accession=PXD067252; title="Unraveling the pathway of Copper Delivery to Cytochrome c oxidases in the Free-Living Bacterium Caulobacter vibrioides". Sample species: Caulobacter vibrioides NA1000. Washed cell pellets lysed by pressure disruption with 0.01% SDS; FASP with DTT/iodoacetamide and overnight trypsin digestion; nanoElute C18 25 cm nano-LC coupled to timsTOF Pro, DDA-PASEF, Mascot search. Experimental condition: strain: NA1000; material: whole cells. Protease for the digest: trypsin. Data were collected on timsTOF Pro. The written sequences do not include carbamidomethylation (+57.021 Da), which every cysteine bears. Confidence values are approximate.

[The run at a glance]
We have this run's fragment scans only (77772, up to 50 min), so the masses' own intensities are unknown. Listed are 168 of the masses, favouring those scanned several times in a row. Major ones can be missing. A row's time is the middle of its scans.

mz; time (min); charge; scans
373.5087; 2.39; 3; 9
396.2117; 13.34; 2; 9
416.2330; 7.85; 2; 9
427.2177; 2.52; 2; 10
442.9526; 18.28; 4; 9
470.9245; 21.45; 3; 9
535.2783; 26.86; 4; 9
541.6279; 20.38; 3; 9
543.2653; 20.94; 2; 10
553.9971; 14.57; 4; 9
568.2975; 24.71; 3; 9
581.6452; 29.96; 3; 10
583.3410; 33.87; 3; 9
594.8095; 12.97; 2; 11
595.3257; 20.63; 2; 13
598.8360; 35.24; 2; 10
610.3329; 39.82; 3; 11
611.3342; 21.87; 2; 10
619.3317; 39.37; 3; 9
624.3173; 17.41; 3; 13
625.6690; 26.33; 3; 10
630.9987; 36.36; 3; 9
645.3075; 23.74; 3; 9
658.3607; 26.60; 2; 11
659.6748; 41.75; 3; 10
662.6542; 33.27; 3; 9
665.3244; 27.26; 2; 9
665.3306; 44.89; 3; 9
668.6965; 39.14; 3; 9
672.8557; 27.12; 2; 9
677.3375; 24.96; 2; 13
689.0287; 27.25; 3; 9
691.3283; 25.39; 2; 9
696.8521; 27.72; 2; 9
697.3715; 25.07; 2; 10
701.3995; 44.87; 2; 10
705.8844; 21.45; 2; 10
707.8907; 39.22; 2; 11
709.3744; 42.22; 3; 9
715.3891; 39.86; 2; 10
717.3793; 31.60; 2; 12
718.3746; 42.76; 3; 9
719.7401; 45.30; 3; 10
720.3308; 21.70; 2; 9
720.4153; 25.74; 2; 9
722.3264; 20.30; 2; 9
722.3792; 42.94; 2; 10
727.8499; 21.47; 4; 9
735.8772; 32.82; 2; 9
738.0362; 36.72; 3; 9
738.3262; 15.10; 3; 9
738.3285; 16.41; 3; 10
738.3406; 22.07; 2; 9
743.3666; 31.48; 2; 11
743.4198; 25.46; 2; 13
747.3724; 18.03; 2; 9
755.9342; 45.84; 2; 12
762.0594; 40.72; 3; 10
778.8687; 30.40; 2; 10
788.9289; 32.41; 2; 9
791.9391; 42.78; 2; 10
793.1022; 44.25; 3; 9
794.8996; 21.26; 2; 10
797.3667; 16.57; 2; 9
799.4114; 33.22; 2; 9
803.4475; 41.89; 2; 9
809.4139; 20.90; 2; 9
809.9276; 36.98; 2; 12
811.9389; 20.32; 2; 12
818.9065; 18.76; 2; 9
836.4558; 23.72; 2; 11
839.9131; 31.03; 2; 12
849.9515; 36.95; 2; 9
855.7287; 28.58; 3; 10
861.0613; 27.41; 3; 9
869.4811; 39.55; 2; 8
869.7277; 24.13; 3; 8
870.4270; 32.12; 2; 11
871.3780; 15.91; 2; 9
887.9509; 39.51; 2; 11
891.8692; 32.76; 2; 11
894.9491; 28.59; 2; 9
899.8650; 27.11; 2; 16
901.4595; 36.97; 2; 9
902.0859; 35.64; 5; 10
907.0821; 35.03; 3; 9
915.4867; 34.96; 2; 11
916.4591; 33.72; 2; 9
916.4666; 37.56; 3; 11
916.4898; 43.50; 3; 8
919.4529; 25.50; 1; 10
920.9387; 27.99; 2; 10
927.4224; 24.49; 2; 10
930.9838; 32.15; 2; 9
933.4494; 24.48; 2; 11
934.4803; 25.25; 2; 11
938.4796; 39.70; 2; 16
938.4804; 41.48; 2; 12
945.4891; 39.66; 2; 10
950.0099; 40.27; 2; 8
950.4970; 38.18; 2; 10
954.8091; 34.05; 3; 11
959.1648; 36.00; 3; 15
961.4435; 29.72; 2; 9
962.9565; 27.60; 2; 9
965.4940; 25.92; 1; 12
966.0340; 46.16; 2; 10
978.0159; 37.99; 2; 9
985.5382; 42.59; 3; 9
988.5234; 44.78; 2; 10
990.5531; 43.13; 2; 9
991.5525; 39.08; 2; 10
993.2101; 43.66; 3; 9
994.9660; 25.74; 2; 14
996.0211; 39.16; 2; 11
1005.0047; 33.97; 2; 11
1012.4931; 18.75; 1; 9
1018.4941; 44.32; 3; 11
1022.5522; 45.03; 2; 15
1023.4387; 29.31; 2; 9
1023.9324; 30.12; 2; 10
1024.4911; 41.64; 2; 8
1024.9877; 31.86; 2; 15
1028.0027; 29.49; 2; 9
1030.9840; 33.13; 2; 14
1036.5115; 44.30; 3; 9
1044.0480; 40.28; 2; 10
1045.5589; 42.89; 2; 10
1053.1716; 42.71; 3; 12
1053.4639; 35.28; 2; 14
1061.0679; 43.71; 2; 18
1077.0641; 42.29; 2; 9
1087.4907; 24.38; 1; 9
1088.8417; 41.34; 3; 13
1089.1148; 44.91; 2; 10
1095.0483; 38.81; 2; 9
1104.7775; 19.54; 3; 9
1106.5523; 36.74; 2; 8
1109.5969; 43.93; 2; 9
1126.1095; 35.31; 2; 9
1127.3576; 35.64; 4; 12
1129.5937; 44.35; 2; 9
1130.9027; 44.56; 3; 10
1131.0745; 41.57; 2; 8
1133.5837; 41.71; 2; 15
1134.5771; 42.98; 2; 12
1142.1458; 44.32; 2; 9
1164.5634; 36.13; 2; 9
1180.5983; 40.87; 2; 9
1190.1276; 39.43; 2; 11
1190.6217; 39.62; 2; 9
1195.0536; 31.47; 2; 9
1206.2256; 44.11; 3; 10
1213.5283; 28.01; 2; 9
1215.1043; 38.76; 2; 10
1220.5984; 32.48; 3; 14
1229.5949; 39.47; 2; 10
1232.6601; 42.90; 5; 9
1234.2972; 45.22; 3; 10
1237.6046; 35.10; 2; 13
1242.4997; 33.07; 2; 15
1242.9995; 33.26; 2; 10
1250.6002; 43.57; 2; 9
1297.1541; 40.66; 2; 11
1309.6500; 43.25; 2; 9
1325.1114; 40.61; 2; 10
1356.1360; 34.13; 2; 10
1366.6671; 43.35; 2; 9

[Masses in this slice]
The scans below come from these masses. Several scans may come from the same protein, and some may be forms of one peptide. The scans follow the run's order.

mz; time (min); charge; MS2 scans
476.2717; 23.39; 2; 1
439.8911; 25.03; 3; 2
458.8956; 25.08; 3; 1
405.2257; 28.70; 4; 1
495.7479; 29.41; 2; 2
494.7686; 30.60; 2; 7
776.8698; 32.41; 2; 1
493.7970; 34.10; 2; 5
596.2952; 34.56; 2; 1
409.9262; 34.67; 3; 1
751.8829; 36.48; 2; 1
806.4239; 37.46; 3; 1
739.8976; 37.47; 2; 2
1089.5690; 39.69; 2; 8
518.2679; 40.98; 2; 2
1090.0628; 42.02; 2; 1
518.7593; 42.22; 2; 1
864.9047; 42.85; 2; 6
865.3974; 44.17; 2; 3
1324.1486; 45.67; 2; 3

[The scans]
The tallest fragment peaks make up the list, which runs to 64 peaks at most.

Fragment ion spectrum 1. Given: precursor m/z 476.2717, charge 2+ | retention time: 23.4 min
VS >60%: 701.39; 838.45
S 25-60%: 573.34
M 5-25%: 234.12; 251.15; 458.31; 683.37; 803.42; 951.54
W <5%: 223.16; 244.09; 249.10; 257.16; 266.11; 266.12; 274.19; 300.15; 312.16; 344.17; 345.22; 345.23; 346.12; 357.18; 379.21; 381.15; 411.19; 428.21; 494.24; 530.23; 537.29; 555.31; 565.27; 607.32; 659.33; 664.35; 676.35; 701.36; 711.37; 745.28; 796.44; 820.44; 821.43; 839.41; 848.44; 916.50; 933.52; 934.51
Shortlist:
1) LHGDAIGLR - 0.65
2) something else - 0.35
Annotated peaks: y7 = 701.39, y8 = 838.45, y4 = 458.31, precursor = 951.54, b2 = 251.15, a2 = 223.16, b7 = 664.35, y3 = 345.23, int(DAI) = 300.15, b5 = 494.24, y8-17 = 821.43, int(GDAI) = 357.18, int(HGDA) = 381.15, y8-18 = 820.44, b6 = 607.32, int(GDA) = 244.09

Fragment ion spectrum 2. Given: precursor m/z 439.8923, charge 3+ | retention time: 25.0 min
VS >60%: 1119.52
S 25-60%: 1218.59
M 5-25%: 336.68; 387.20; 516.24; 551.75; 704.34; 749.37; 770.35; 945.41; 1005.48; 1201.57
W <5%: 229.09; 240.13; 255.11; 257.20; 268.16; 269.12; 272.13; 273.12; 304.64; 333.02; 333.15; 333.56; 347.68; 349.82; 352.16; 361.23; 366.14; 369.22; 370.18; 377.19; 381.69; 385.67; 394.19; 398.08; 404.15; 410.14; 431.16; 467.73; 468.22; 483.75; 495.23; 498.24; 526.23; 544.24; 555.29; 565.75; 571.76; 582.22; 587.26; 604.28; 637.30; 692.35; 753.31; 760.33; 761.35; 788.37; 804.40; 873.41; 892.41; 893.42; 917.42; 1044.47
Shortlist:
1) VVNAFDREPDR - 0.99
Annotated peaks: y9 = 1119.52, y10 = 1218.59, y3 = 387.20, y9-17^2 = 551.75, y5^2 = 336.68, y8 = 1005.48, y4 = 516.24, y6-17 = 770.35, y7-17 = 917.42, y6-17^2 = 385.67, y7^2 = 467.73, y4-18 = 498.24, y2-17 = 273.12, y6^2 = 394.19

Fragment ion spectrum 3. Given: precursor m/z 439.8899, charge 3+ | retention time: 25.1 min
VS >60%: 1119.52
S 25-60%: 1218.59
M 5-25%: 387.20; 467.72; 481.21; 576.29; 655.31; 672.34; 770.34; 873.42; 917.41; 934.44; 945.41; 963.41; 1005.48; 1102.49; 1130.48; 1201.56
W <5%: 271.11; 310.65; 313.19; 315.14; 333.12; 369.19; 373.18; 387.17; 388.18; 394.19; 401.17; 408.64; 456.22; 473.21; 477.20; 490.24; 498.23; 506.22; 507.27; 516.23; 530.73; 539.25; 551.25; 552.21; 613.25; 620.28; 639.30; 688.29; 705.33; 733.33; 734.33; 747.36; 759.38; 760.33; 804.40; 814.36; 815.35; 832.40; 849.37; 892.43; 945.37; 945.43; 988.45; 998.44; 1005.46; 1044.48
Same precursor as scan 2 and at about the same time. Shared peaks include that scan's y3, y4, y6^2, y7^2, y8, y9 and y10.
Shortlist:
1) VVNAFDREPDR - 0.99
Annotated peaks: y9 = 1119.52, y10 = 1218.59, y9-17 = 1102.49, y3 = 387.20, y10-17 = 1201.56, y6-17 = 770.34, y5 = 672.34, y7^2 = 467.72, y7-17 = 917.41, y7 = 934.44, y8 = 1005.48, y5-17 = 655.31, y8-17 = 988.45, y6^2 = 394.19, y4 = 516.23, y4-18 = 498.23, y3-18 = 369.19, int(AFDR) = 490.24, y9-18^2 = 551.25, b3 = 313.19

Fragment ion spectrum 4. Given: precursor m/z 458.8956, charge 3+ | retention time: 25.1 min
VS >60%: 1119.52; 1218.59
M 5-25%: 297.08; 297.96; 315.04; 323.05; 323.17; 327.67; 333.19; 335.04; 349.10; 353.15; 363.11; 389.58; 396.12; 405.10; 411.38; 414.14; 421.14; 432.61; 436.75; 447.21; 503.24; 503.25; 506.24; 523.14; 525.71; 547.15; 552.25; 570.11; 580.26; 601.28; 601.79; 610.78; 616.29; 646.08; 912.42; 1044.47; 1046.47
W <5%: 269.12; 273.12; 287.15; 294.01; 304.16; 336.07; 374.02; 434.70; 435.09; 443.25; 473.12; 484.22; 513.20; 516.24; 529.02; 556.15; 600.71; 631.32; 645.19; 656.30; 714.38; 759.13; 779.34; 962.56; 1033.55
Shortlist: unknown

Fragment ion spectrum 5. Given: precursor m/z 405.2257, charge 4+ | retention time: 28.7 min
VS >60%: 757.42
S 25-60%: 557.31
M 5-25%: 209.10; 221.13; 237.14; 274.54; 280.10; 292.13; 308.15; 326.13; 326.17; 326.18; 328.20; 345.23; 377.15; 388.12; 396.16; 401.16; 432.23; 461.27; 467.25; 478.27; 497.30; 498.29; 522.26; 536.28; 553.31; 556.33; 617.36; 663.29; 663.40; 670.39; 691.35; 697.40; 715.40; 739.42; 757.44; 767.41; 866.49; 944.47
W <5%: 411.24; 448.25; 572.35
Shortlist: none found

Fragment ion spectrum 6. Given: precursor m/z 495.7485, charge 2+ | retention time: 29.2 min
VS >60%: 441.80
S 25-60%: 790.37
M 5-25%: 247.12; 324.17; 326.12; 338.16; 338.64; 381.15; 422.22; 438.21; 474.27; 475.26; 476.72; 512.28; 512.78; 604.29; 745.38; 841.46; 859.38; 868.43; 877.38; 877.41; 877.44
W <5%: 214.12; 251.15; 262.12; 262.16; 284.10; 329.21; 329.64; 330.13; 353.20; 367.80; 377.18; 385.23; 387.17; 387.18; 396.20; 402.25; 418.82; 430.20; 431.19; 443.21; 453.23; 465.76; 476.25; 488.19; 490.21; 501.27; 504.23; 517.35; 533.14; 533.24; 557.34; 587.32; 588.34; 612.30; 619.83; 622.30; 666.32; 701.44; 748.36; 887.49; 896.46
Shortlist:
1) LSWEVNDK - 0.98
Annotated peaks: y6 = 790.37, y5 = 604.29, y7 = 877.41, y7-18 = 859.38, y4 = 475.26, y7-18^2 = 430.20, y6-17^2 = 387.18

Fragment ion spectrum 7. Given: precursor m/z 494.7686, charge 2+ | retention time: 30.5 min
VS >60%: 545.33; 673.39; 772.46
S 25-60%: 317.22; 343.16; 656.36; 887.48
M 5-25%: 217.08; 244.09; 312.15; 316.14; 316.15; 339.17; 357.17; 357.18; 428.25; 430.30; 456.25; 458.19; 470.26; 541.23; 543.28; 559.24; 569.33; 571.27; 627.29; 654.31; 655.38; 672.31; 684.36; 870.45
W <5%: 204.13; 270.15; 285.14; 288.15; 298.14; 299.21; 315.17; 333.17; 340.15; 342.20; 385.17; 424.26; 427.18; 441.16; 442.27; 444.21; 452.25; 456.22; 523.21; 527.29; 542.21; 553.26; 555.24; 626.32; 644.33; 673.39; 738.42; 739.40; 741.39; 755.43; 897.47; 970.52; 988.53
Shortlist:
1) TDVQDIIGK - 0.99
Annotated peaks: y7 = 772.46, y6 = 673.39, y5 = 545.33, y6-17 = 656.36, y3 = 317.22, int(DVQ) = 343.16, y8 = 887.48, y4 = 430.30, int(QDI) = 357.18, int(DVQD) = 458.19, int(VQDI) = 456.25, b5 = 559.24, int(QD) = 244.09, b2 = 217.08, b5-18 = 541.23, b6-18 = 654.31, y6-18 = 655.38, y8-17 = 870.45, b3 = 316.15, int(QDII) = 470.26, b6 = 672.31, precursor = 988.53, y2 = 204.13, y7-17 = 755.43, a6 = 644.33, a3 = 288.15, y3-18 = 299.21, b4 = 444.21, b5-17 = 542.21, b3-18 = 298.14, b4-17 = 427.18, int(DII) = 342.20

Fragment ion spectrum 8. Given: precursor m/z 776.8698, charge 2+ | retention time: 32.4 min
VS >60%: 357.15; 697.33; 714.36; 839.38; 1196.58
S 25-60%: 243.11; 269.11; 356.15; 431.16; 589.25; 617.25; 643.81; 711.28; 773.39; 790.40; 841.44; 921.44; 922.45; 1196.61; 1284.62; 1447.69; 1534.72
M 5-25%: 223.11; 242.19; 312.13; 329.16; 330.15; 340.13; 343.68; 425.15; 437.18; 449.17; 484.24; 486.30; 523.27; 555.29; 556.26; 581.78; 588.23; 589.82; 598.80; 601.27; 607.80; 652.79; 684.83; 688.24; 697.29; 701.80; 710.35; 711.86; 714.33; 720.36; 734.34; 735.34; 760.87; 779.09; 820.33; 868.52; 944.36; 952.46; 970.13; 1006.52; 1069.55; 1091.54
Shortlist:
1) NAGNPFLKPEESYS - 0.99
Annotated peaks: b4 = 357.15, y10 = 1196.58, b7 = 714.36, y7 = 839.38, b7-17 = 697.33, b13 = 1447.69, b12 = 1284.62, y6 = 711.28, y2 = 269.11, b3 = 243.11, y3 = 356.15, y10^2 = 598.80, b5-17 = 437.18, a4 = 329.16, b4-17 = 340.13, b6 = 601.27, y8 = 952.46, int(KPEE) = 484.24

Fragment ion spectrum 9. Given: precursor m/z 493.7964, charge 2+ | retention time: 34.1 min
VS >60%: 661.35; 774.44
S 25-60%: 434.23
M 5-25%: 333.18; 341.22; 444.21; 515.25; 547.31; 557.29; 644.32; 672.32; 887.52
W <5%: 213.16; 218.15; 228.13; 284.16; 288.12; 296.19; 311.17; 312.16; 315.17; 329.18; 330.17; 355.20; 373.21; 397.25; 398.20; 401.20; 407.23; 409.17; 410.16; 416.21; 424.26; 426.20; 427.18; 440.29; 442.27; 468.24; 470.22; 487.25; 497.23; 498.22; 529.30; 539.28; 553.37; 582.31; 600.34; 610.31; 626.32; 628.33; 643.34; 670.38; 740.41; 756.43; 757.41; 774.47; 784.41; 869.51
Shortlist:
1) VLINLTDAK - 0.99
Annotated peaks: y7 = 774.44, y6 = 661.35, y4 = 434.23, y5 = 547.31, y8 = 887.52, y6-17 = 644.32, y3 = 333.18, int(LIN) = 341.22, int(NLTD) = 444.21, int(IN) = 228.13, y7-17 = 757.41, y2 = 218.15, y4-18 = 416.21, y5-18 = 529.30, y7-18 = 756.43, int(LTD) = 330.17, int(INLT) = 442.27, y6-18 = 643.34, b2 = 213.16, y8-18 = 869.51, int(NLT-18) = 311.17, int(LTD-18) = 312.16, int(TDA) = 288.12, b4 = 440.29, int(NLT) = 329.18, y3-18 = 315.17, int(LTDA) = 401.20, b5 = 553.37

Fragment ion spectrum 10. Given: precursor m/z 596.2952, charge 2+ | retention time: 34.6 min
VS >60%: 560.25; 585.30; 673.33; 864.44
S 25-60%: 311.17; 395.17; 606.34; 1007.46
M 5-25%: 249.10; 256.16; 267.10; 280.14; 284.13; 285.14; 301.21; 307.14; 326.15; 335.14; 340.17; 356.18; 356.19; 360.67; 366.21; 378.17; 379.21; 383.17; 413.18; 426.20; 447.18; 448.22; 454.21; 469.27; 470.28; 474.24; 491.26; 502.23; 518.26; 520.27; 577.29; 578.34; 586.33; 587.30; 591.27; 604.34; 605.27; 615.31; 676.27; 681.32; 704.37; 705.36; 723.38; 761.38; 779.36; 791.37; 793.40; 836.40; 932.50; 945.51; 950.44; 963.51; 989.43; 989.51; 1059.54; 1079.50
Shortlist:
1) LAGNYLFEQH - 0.99
Annotated peaks: y5 = 673.33, y4 = 560.25, y8 = 1007.46, y3-18 = 395.17, b6-17 = 615.31, y6 = 836.40, y3 = 413.18, int(LFEQ) = 518.26, b5-17 = 502.23, int(GNY) = 335.14, y7 = 950.44, b4 = 356.19, int(GNYL) = 448.22, y2 = 284.13

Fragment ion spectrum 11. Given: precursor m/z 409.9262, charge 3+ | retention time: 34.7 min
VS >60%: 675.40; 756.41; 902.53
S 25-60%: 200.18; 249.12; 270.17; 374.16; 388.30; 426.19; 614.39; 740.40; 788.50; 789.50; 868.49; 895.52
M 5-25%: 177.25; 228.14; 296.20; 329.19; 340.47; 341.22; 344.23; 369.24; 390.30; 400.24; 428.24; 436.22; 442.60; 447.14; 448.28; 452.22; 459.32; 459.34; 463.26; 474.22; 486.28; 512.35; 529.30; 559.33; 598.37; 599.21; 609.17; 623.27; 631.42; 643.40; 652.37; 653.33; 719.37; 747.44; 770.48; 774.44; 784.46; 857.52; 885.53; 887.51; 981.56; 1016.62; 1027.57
Relative to scan 9, this peptide measures about 241.18 Da heavier. Moved by the same mass: that scan's y2 to 459.34 (y4 here), y4 to 675.40 (y6 here), y5 to 788.50 (y7 here), y6 to 902.53 (y8 here).
Shortlist:
1) VLINLTDAKIK - 0.99
Annotated peaks: y6 = 675.40, y8 = 902.53, y3 = 388.30, y7 = 788.50, y7-18 = 770.48, y4 = 459.34

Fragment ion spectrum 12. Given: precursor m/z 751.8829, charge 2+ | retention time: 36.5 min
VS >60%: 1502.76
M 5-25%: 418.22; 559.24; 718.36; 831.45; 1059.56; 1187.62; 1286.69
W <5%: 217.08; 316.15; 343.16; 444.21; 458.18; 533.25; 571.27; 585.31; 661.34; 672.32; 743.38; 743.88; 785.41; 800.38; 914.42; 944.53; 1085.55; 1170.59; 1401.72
Compared with scan 7, this peptide measures about 514.23 Da heavier. The peaks in common include scan 7's b2, b3, b4, b5 and b6. Shifted by that mass: scan 7's y2 to 718.36 (y6 here), y3 to 831.45 (y7 here), y4 to 944.53 (y8 here), y5 to 1059.56 (y9 here), y6 to 1187.62 (y10 here).
Shortlist:
1) TDVQDIIGKDWGR - 0.99
Annotated peaks: precursor = 1502.76, y6 = 718.36, y7 = 831.45, y11 = 1286.69, y10 = 1187.62, y3 = 418.22, b5 = 559.24, y9 = 1059.56, b6 = 672.32, y8 = 944.53, y4 = 533.25, int(DVQ) = 343.16, b3 = 316.15, precursor-17^2 M+1 = 743.88, y10-17 = 1170.59, b10 = 1085.55, precursor-17^2 = 743.38, y12 = 1401.72, y5 = 661.34, b4 = 444.21, b2 = 217.08, y10-18^2 = 585.31, b7 = 785.41

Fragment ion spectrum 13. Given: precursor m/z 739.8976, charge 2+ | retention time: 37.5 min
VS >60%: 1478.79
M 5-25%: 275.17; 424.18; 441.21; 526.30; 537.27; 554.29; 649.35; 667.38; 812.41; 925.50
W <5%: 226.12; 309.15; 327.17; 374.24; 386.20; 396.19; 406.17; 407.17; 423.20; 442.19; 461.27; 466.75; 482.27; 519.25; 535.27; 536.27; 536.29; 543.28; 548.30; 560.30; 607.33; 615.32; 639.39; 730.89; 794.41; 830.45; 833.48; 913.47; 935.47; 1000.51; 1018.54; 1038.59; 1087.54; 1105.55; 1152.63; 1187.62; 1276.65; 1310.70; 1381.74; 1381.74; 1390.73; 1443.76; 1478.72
Shortlist:
1) PAGTNIIYTSSVAGK - 0.99
Annotated peaks: precursor = 1478.79, y8 = 812.41, y9 = 925.50, b6 = 554.29, y7 = 649.35, b7 = 667.38, a6 = 526.30, b5-17 = 424.18, b5 = 441.21, y3 = 275.17, b6-17 = 537.27, y10 = 1038.59, b8 = 830.45, y13 = 1310.70, y11 = 1152.63, b4 = 327.17, precursor-18^2 = 730.89, b4-18 = 309.15, y6 = 548.30, b9-18 = 913.47, y5 = 461.27, b3 = 226.12, b6-18 = 536.29, b11 = 1105.55, int(GTNI) = 386.20, b5-18 = 423.20, y4 = 374.24, b11-18 = 1087.54, y8-18 = 794.41, b10-18 = 1000.51, y14 = 1381.74

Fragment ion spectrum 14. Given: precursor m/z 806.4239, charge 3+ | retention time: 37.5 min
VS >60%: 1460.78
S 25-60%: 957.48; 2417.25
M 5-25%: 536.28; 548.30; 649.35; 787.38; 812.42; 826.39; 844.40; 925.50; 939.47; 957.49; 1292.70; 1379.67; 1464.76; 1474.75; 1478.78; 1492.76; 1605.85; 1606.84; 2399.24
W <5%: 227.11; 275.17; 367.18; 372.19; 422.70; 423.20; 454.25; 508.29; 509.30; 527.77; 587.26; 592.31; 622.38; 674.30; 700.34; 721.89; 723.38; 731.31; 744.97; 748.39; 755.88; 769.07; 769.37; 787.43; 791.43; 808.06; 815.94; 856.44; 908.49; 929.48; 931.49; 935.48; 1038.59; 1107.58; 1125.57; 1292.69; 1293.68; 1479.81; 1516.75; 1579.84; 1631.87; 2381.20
Against scan 13, this peptide measures about 938.47 Da heavier. Shared peaks include that scan's y3, y6, y7, y8, y9 and y10. Shifted by that mass: that scan's b5 to 1379.67 (b14 here), b6 to 1492.76 (b15 here), b7 to 1605.85 (b16 here).
Shortlist:
1) EKNCAALGIPAGT[Dehydrated]NIIYTSSVAGK - 0.85
2) something else - 0.15
Annotated peaks: y15 = 1460.78, precursor = 2417.25, b9 = 957.48, y8 = 812.42, b8 = 844.40, y9 = 925.50, b15 = 1492.76, y7 = 649.35, b9-18 = 939.47, b7 = 787.38, b14 = 1379.67, a15 = 1464.76, int(PAGT[Dehydrated]NI) = 536.28, b15-18 = 1474.75, b16 M+1 = 1606.84, y6 = 548.30, b8-18 = 826.39, b16 = 1605.85, y10 = 1038.59, b7-18 = 769.37, b6 = 674.30, y9-17 = 908.49, y17^2 = 815.94, b22^2 = 1107.58, b11 = 1125.57, y16^2 = 787.43, b18^2 = 935.48, y9-18^2 = 454.25, b3 = 372.19, b8^2 = 422.70, y15-18^2 = 721.89, b10^2 = 527.77, y13 = 1292.69, y3 = 275.17

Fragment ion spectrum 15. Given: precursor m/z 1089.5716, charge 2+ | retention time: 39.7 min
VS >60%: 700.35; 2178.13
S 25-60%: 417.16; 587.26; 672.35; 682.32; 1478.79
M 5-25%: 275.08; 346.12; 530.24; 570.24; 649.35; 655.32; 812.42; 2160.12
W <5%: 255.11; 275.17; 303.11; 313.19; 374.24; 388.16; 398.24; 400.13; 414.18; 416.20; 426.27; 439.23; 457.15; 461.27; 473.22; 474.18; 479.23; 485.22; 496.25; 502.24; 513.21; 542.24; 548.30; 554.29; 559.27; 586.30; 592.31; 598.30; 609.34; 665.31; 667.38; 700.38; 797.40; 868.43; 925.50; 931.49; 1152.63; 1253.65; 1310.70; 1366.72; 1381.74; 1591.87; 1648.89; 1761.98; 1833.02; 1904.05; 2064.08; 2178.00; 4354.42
Against scan 13, the neutral mass is about 699.35 Da heavier. Shared peaks include scan 13's y5, y6, y7, y8, y9, y11, y13 and y14. Shifted by that mass: scan 13's b7 to 1366.72 (b14 here).
Shortlist:
1) NCAALGIPAGTNIIYTSSVAGK - 0.99
Annotated peaks: b7 = 700.35, precursor = 2178.13, b6 = 587.26, y15 = 1478.79, b4 = 417.16, a7 = 672.35, b5 = 530.24, b3 = 346.12, b6-17 = 570.24, y8 = 812.42, b2 = 275.08, y7 = 649.35, a5 = 502.24, y9 = 925.50, y17 = 1648.89, a6 = 559.27, b4-17 = 400.13, y16 = 1591.87, b5-17 = 513.21, y6 = 548.30, y13 = 1310.70, y18 = 1761.98, b9 = 868.43, int(CAA) = 303.11, y3 = 275.17, y19 = 1833.02, y20 = 1904.05, int(CAAL) = 416.20, y11 = 1152.63, b8 = 797.40, y5 = 461.27, y21 = 2064.08, int(PAGTNI) = 554.29, y4 = 374.24, y14 = 1381.74, int(AALG) = 313.19, b14 = 1366.72

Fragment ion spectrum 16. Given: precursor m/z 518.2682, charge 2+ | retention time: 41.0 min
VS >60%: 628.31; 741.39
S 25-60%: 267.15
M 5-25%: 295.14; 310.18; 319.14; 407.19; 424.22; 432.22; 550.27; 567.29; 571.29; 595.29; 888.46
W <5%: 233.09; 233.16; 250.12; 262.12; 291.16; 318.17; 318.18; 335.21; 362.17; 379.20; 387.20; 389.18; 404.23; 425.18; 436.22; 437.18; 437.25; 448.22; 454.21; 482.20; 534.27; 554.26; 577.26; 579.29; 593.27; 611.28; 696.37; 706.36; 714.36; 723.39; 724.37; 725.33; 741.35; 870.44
Shortlist:
1) FFLGFNYK - 0.99
Annotated peaks: y6 = 741.39, y5 = 628.31, a2 = 267.15, y7 = 888.46, y3 = 424.22, y2 = 310.18, y4 = 571.29, b2 = 295.14, y3-17 = 407.19, int(GFN) = 319.14, int(LGFN) = 432.22, int(GFNY) = 482.20, y5-17 = 611.28, y6-17 = 724.37, int(FN) = 262.12, int(FLG) = 318.18, y4-17 = 554.26, int(FNY) = 425.18, y7-17^2 = 436.22

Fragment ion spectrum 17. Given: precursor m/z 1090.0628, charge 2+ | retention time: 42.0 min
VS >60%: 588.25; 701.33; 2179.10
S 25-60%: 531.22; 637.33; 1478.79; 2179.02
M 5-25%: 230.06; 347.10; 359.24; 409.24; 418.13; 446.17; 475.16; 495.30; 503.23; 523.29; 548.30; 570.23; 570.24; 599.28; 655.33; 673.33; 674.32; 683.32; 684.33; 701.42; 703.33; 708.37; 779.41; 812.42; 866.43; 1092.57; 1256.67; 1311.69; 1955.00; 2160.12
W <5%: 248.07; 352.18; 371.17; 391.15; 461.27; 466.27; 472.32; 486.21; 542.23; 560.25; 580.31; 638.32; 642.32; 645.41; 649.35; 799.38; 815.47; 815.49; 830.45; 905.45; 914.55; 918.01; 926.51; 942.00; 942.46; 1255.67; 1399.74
Relative to scan 15, the neutral mass is about 0.98 Da heavier. Recurring here: scan 15's y5, y6, y7, y8 and y15. Moved by the same mass: that scan's b3 to 347.10, b4 to 418.13, b5 to 531.22, b6 to 588.25, b7 to 701.33.
Shortlist:
1) N[Deamidated]CAALGIPAGTNIIYTSSVAGK - 0.90
Annotated peaks: b7 = 701.33, precursor = 2179.10, b6 = 588.25, y15 = 1478.79, b5 = 531.22, b4 = 418.13, a7 = 673.33, y8 = 812.42, b7-18 = 683.32, a5 = 503.23, y6 = 548.30, b6-18 = 570.24, b3 = 347.10, y7 = 649.35, a2 = 248.07, a6 = 560.25, y5 = 461.27

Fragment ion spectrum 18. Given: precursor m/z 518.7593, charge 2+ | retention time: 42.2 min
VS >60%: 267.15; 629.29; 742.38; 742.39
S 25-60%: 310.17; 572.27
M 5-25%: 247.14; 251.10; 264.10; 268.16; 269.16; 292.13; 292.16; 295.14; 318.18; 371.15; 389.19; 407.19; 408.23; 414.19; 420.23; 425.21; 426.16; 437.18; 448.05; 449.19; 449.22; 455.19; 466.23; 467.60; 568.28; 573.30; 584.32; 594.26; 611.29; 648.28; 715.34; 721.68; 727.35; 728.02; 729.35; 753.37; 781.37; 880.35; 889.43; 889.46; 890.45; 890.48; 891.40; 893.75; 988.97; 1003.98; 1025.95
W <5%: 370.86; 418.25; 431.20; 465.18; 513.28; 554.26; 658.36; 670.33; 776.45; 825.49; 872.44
Relative to scan 16, the neutral mass is about 0.98 Da heavier. The peaks in common include that scan's b2 and y2. Moved by the same mass: that scan's y3 to 425.21, y4 to 572.27, y5 to 629.29, y6 to 742.38, y7 to 889.46.
Shortlist:
1) FFLGFN[Deamidated]YK - 0.99
Annotated peaks: y6 = 742.38, y5 = 629.29, a2 = 267.15, y4 = 572.27, y2 = 310.17, y3 = 425.21, b2 = 295.14, y7 = 889.46, b6 = 727.35, int(FLG) = 318.18, int(FN[Deamidated]Y) = 426.16, b3 = 408.23, y4-18 = 554.26

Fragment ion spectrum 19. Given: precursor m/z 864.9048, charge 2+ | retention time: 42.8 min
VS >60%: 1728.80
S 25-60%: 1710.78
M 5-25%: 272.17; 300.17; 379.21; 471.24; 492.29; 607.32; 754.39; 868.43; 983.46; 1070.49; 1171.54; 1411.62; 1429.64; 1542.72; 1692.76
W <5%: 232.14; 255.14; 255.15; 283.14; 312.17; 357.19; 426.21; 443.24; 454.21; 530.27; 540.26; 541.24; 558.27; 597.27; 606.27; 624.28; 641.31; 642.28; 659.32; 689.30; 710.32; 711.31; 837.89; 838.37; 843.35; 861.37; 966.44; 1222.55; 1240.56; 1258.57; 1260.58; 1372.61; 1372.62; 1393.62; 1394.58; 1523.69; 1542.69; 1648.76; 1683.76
Shortlist:
1) WLGNSTSDNFDLFGR - 0.99
Annotated peaks: precursor = 1728.80, a2 = 272.17, y13 = 1429.64, y9 = 1070.49, y10 = 1171.54, y4 = 492.29, y3 = 379.21, y13-18 = 1411.62, y14 = 1542.72, y7 = 868.43, y5 = 607.32, b2 = 300.17, y8 = 983.46, b4 = 471.24, y6 = 754.39, b3 = 357.19, y2 = 232.14, b4-17 = 454.21, b8 = 861.37, y11 = 1258.57, b5 = 558.27, a5 = 530.27, y12 = 1372.61, b6 = 659.32, b5-18 = 540.26, b5-17 = 541.24, a4 = 443.24, b6-17 = 642.28, b6-18 = 641.31, y8-17 = 966.44, y11-18 = 1240.56

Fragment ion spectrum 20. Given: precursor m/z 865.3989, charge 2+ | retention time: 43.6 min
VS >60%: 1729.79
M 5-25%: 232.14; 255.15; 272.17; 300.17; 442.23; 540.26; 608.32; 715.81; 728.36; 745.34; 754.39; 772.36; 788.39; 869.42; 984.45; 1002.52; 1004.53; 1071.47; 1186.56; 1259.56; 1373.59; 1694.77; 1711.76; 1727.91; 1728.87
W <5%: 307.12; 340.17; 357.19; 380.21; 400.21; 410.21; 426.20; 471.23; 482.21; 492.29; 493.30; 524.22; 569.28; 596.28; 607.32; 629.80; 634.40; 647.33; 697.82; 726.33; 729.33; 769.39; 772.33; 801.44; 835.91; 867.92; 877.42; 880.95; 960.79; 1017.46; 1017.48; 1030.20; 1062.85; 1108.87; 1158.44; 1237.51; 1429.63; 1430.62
Against scan 19, this peptide measures about 0.99 Da heavier. Recurring here: that scan's b2, b3, b4, y2, y4, y5 and y6. Moved by the same mass: scan 19's y7 to 869.42, y8 to 984.45, y9 to 1071.47, y11 to 1259.56, y12 to 1373.59.
Shortlist:
1) WLGNSTSDN[Deamidated]FDLFGR - 0.99
Annotated peaks: precursor = 1729.79, a2 = 272.17, y11 = 1259.56, b2 = 300.17, y8 = 984.45, y7 = 869.42, y13^2 = 715.81, y14^2 = 772.36, y9 = 1071.47, y2 = 232.14, b5-18 = 540.26, y12 = 1373.59, y6 = 754.39, y5 = 607.32, b3 = 357.19, b7-17 = 729.33, y13 = 1430.62, y4 = 492.29, y7-18^2 = 426.20, b4 = 471.23

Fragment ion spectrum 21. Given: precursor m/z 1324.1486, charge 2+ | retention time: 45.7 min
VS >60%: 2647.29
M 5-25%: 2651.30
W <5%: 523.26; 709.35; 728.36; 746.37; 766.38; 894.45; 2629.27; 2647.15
Shortlist:
1) IGGTASGTTPAYGMIDFIQGSVNYAR - 0.60
2) something else - 0.40
Annotated peaks: precursor = 2647.29, b9 = 746.37, b9-18 = 728.36, y8 = 894.45, y7 = 766.38, y4 = 523.26

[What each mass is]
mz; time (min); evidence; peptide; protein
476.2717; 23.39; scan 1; LHGDAIGLR (uncertain); -
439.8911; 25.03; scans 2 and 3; VVNAFDREPDR; chvT
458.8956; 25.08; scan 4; no label; -
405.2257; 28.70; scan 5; no label; -
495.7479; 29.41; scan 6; LSWEVNDK; chvT
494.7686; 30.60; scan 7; TDVQDIIGK; chvT
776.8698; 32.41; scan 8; NAGNPFLKPEESYS; chvT
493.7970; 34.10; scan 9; VLINLTDAK; chvT
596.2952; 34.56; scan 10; LAGNYLFEQH; chvT
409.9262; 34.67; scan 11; VLINLTDAKIK; chvT
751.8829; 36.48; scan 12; TDVQDIIGKDWGR; chvT
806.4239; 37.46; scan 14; EKNCAALGIPAGT[Dehydrated]NIIYTSSVAGK; chvT
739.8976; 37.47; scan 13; PAGTNIIYTSSVAGK; chvT
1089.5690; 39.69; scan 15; NCAALGIPAGTNIIYTSSVAGK; chvT
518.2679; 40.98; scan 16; FFLGFNYK; chvT
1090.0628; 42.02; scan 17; N[Deamidated]CAALGIPAGTNIIYTSSVAGK; chvT
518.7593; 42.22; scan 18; FFLGFN[Deamidated]YK; chvT
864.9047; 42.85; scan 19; WLGNSTSDNFDLFGR; chvT
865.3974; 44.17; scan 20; WLGNSTSDN[Deamidated]FDLFGR; chvT
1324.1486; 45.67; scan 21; IGGTASGTTPAYGMIDFIQGSVNYAR (uncertain); chvT, if the peptide is right

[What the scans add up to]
- Scans 2, 3, 6, 7, 8, 9, 10, 11, 12, 13, 14, 15, 16, 17, 18, 19 and 20: 13 peptides of TonB-dependent outer membrane receptor ChvT (chvT, A0A0H3CCA6). These scans cover residues 782-792, 796-833, 931-943, 948-957, 986-993, 1058-1083 and 1085-1092 of its 1093 residues. Scan 21 may belong here too.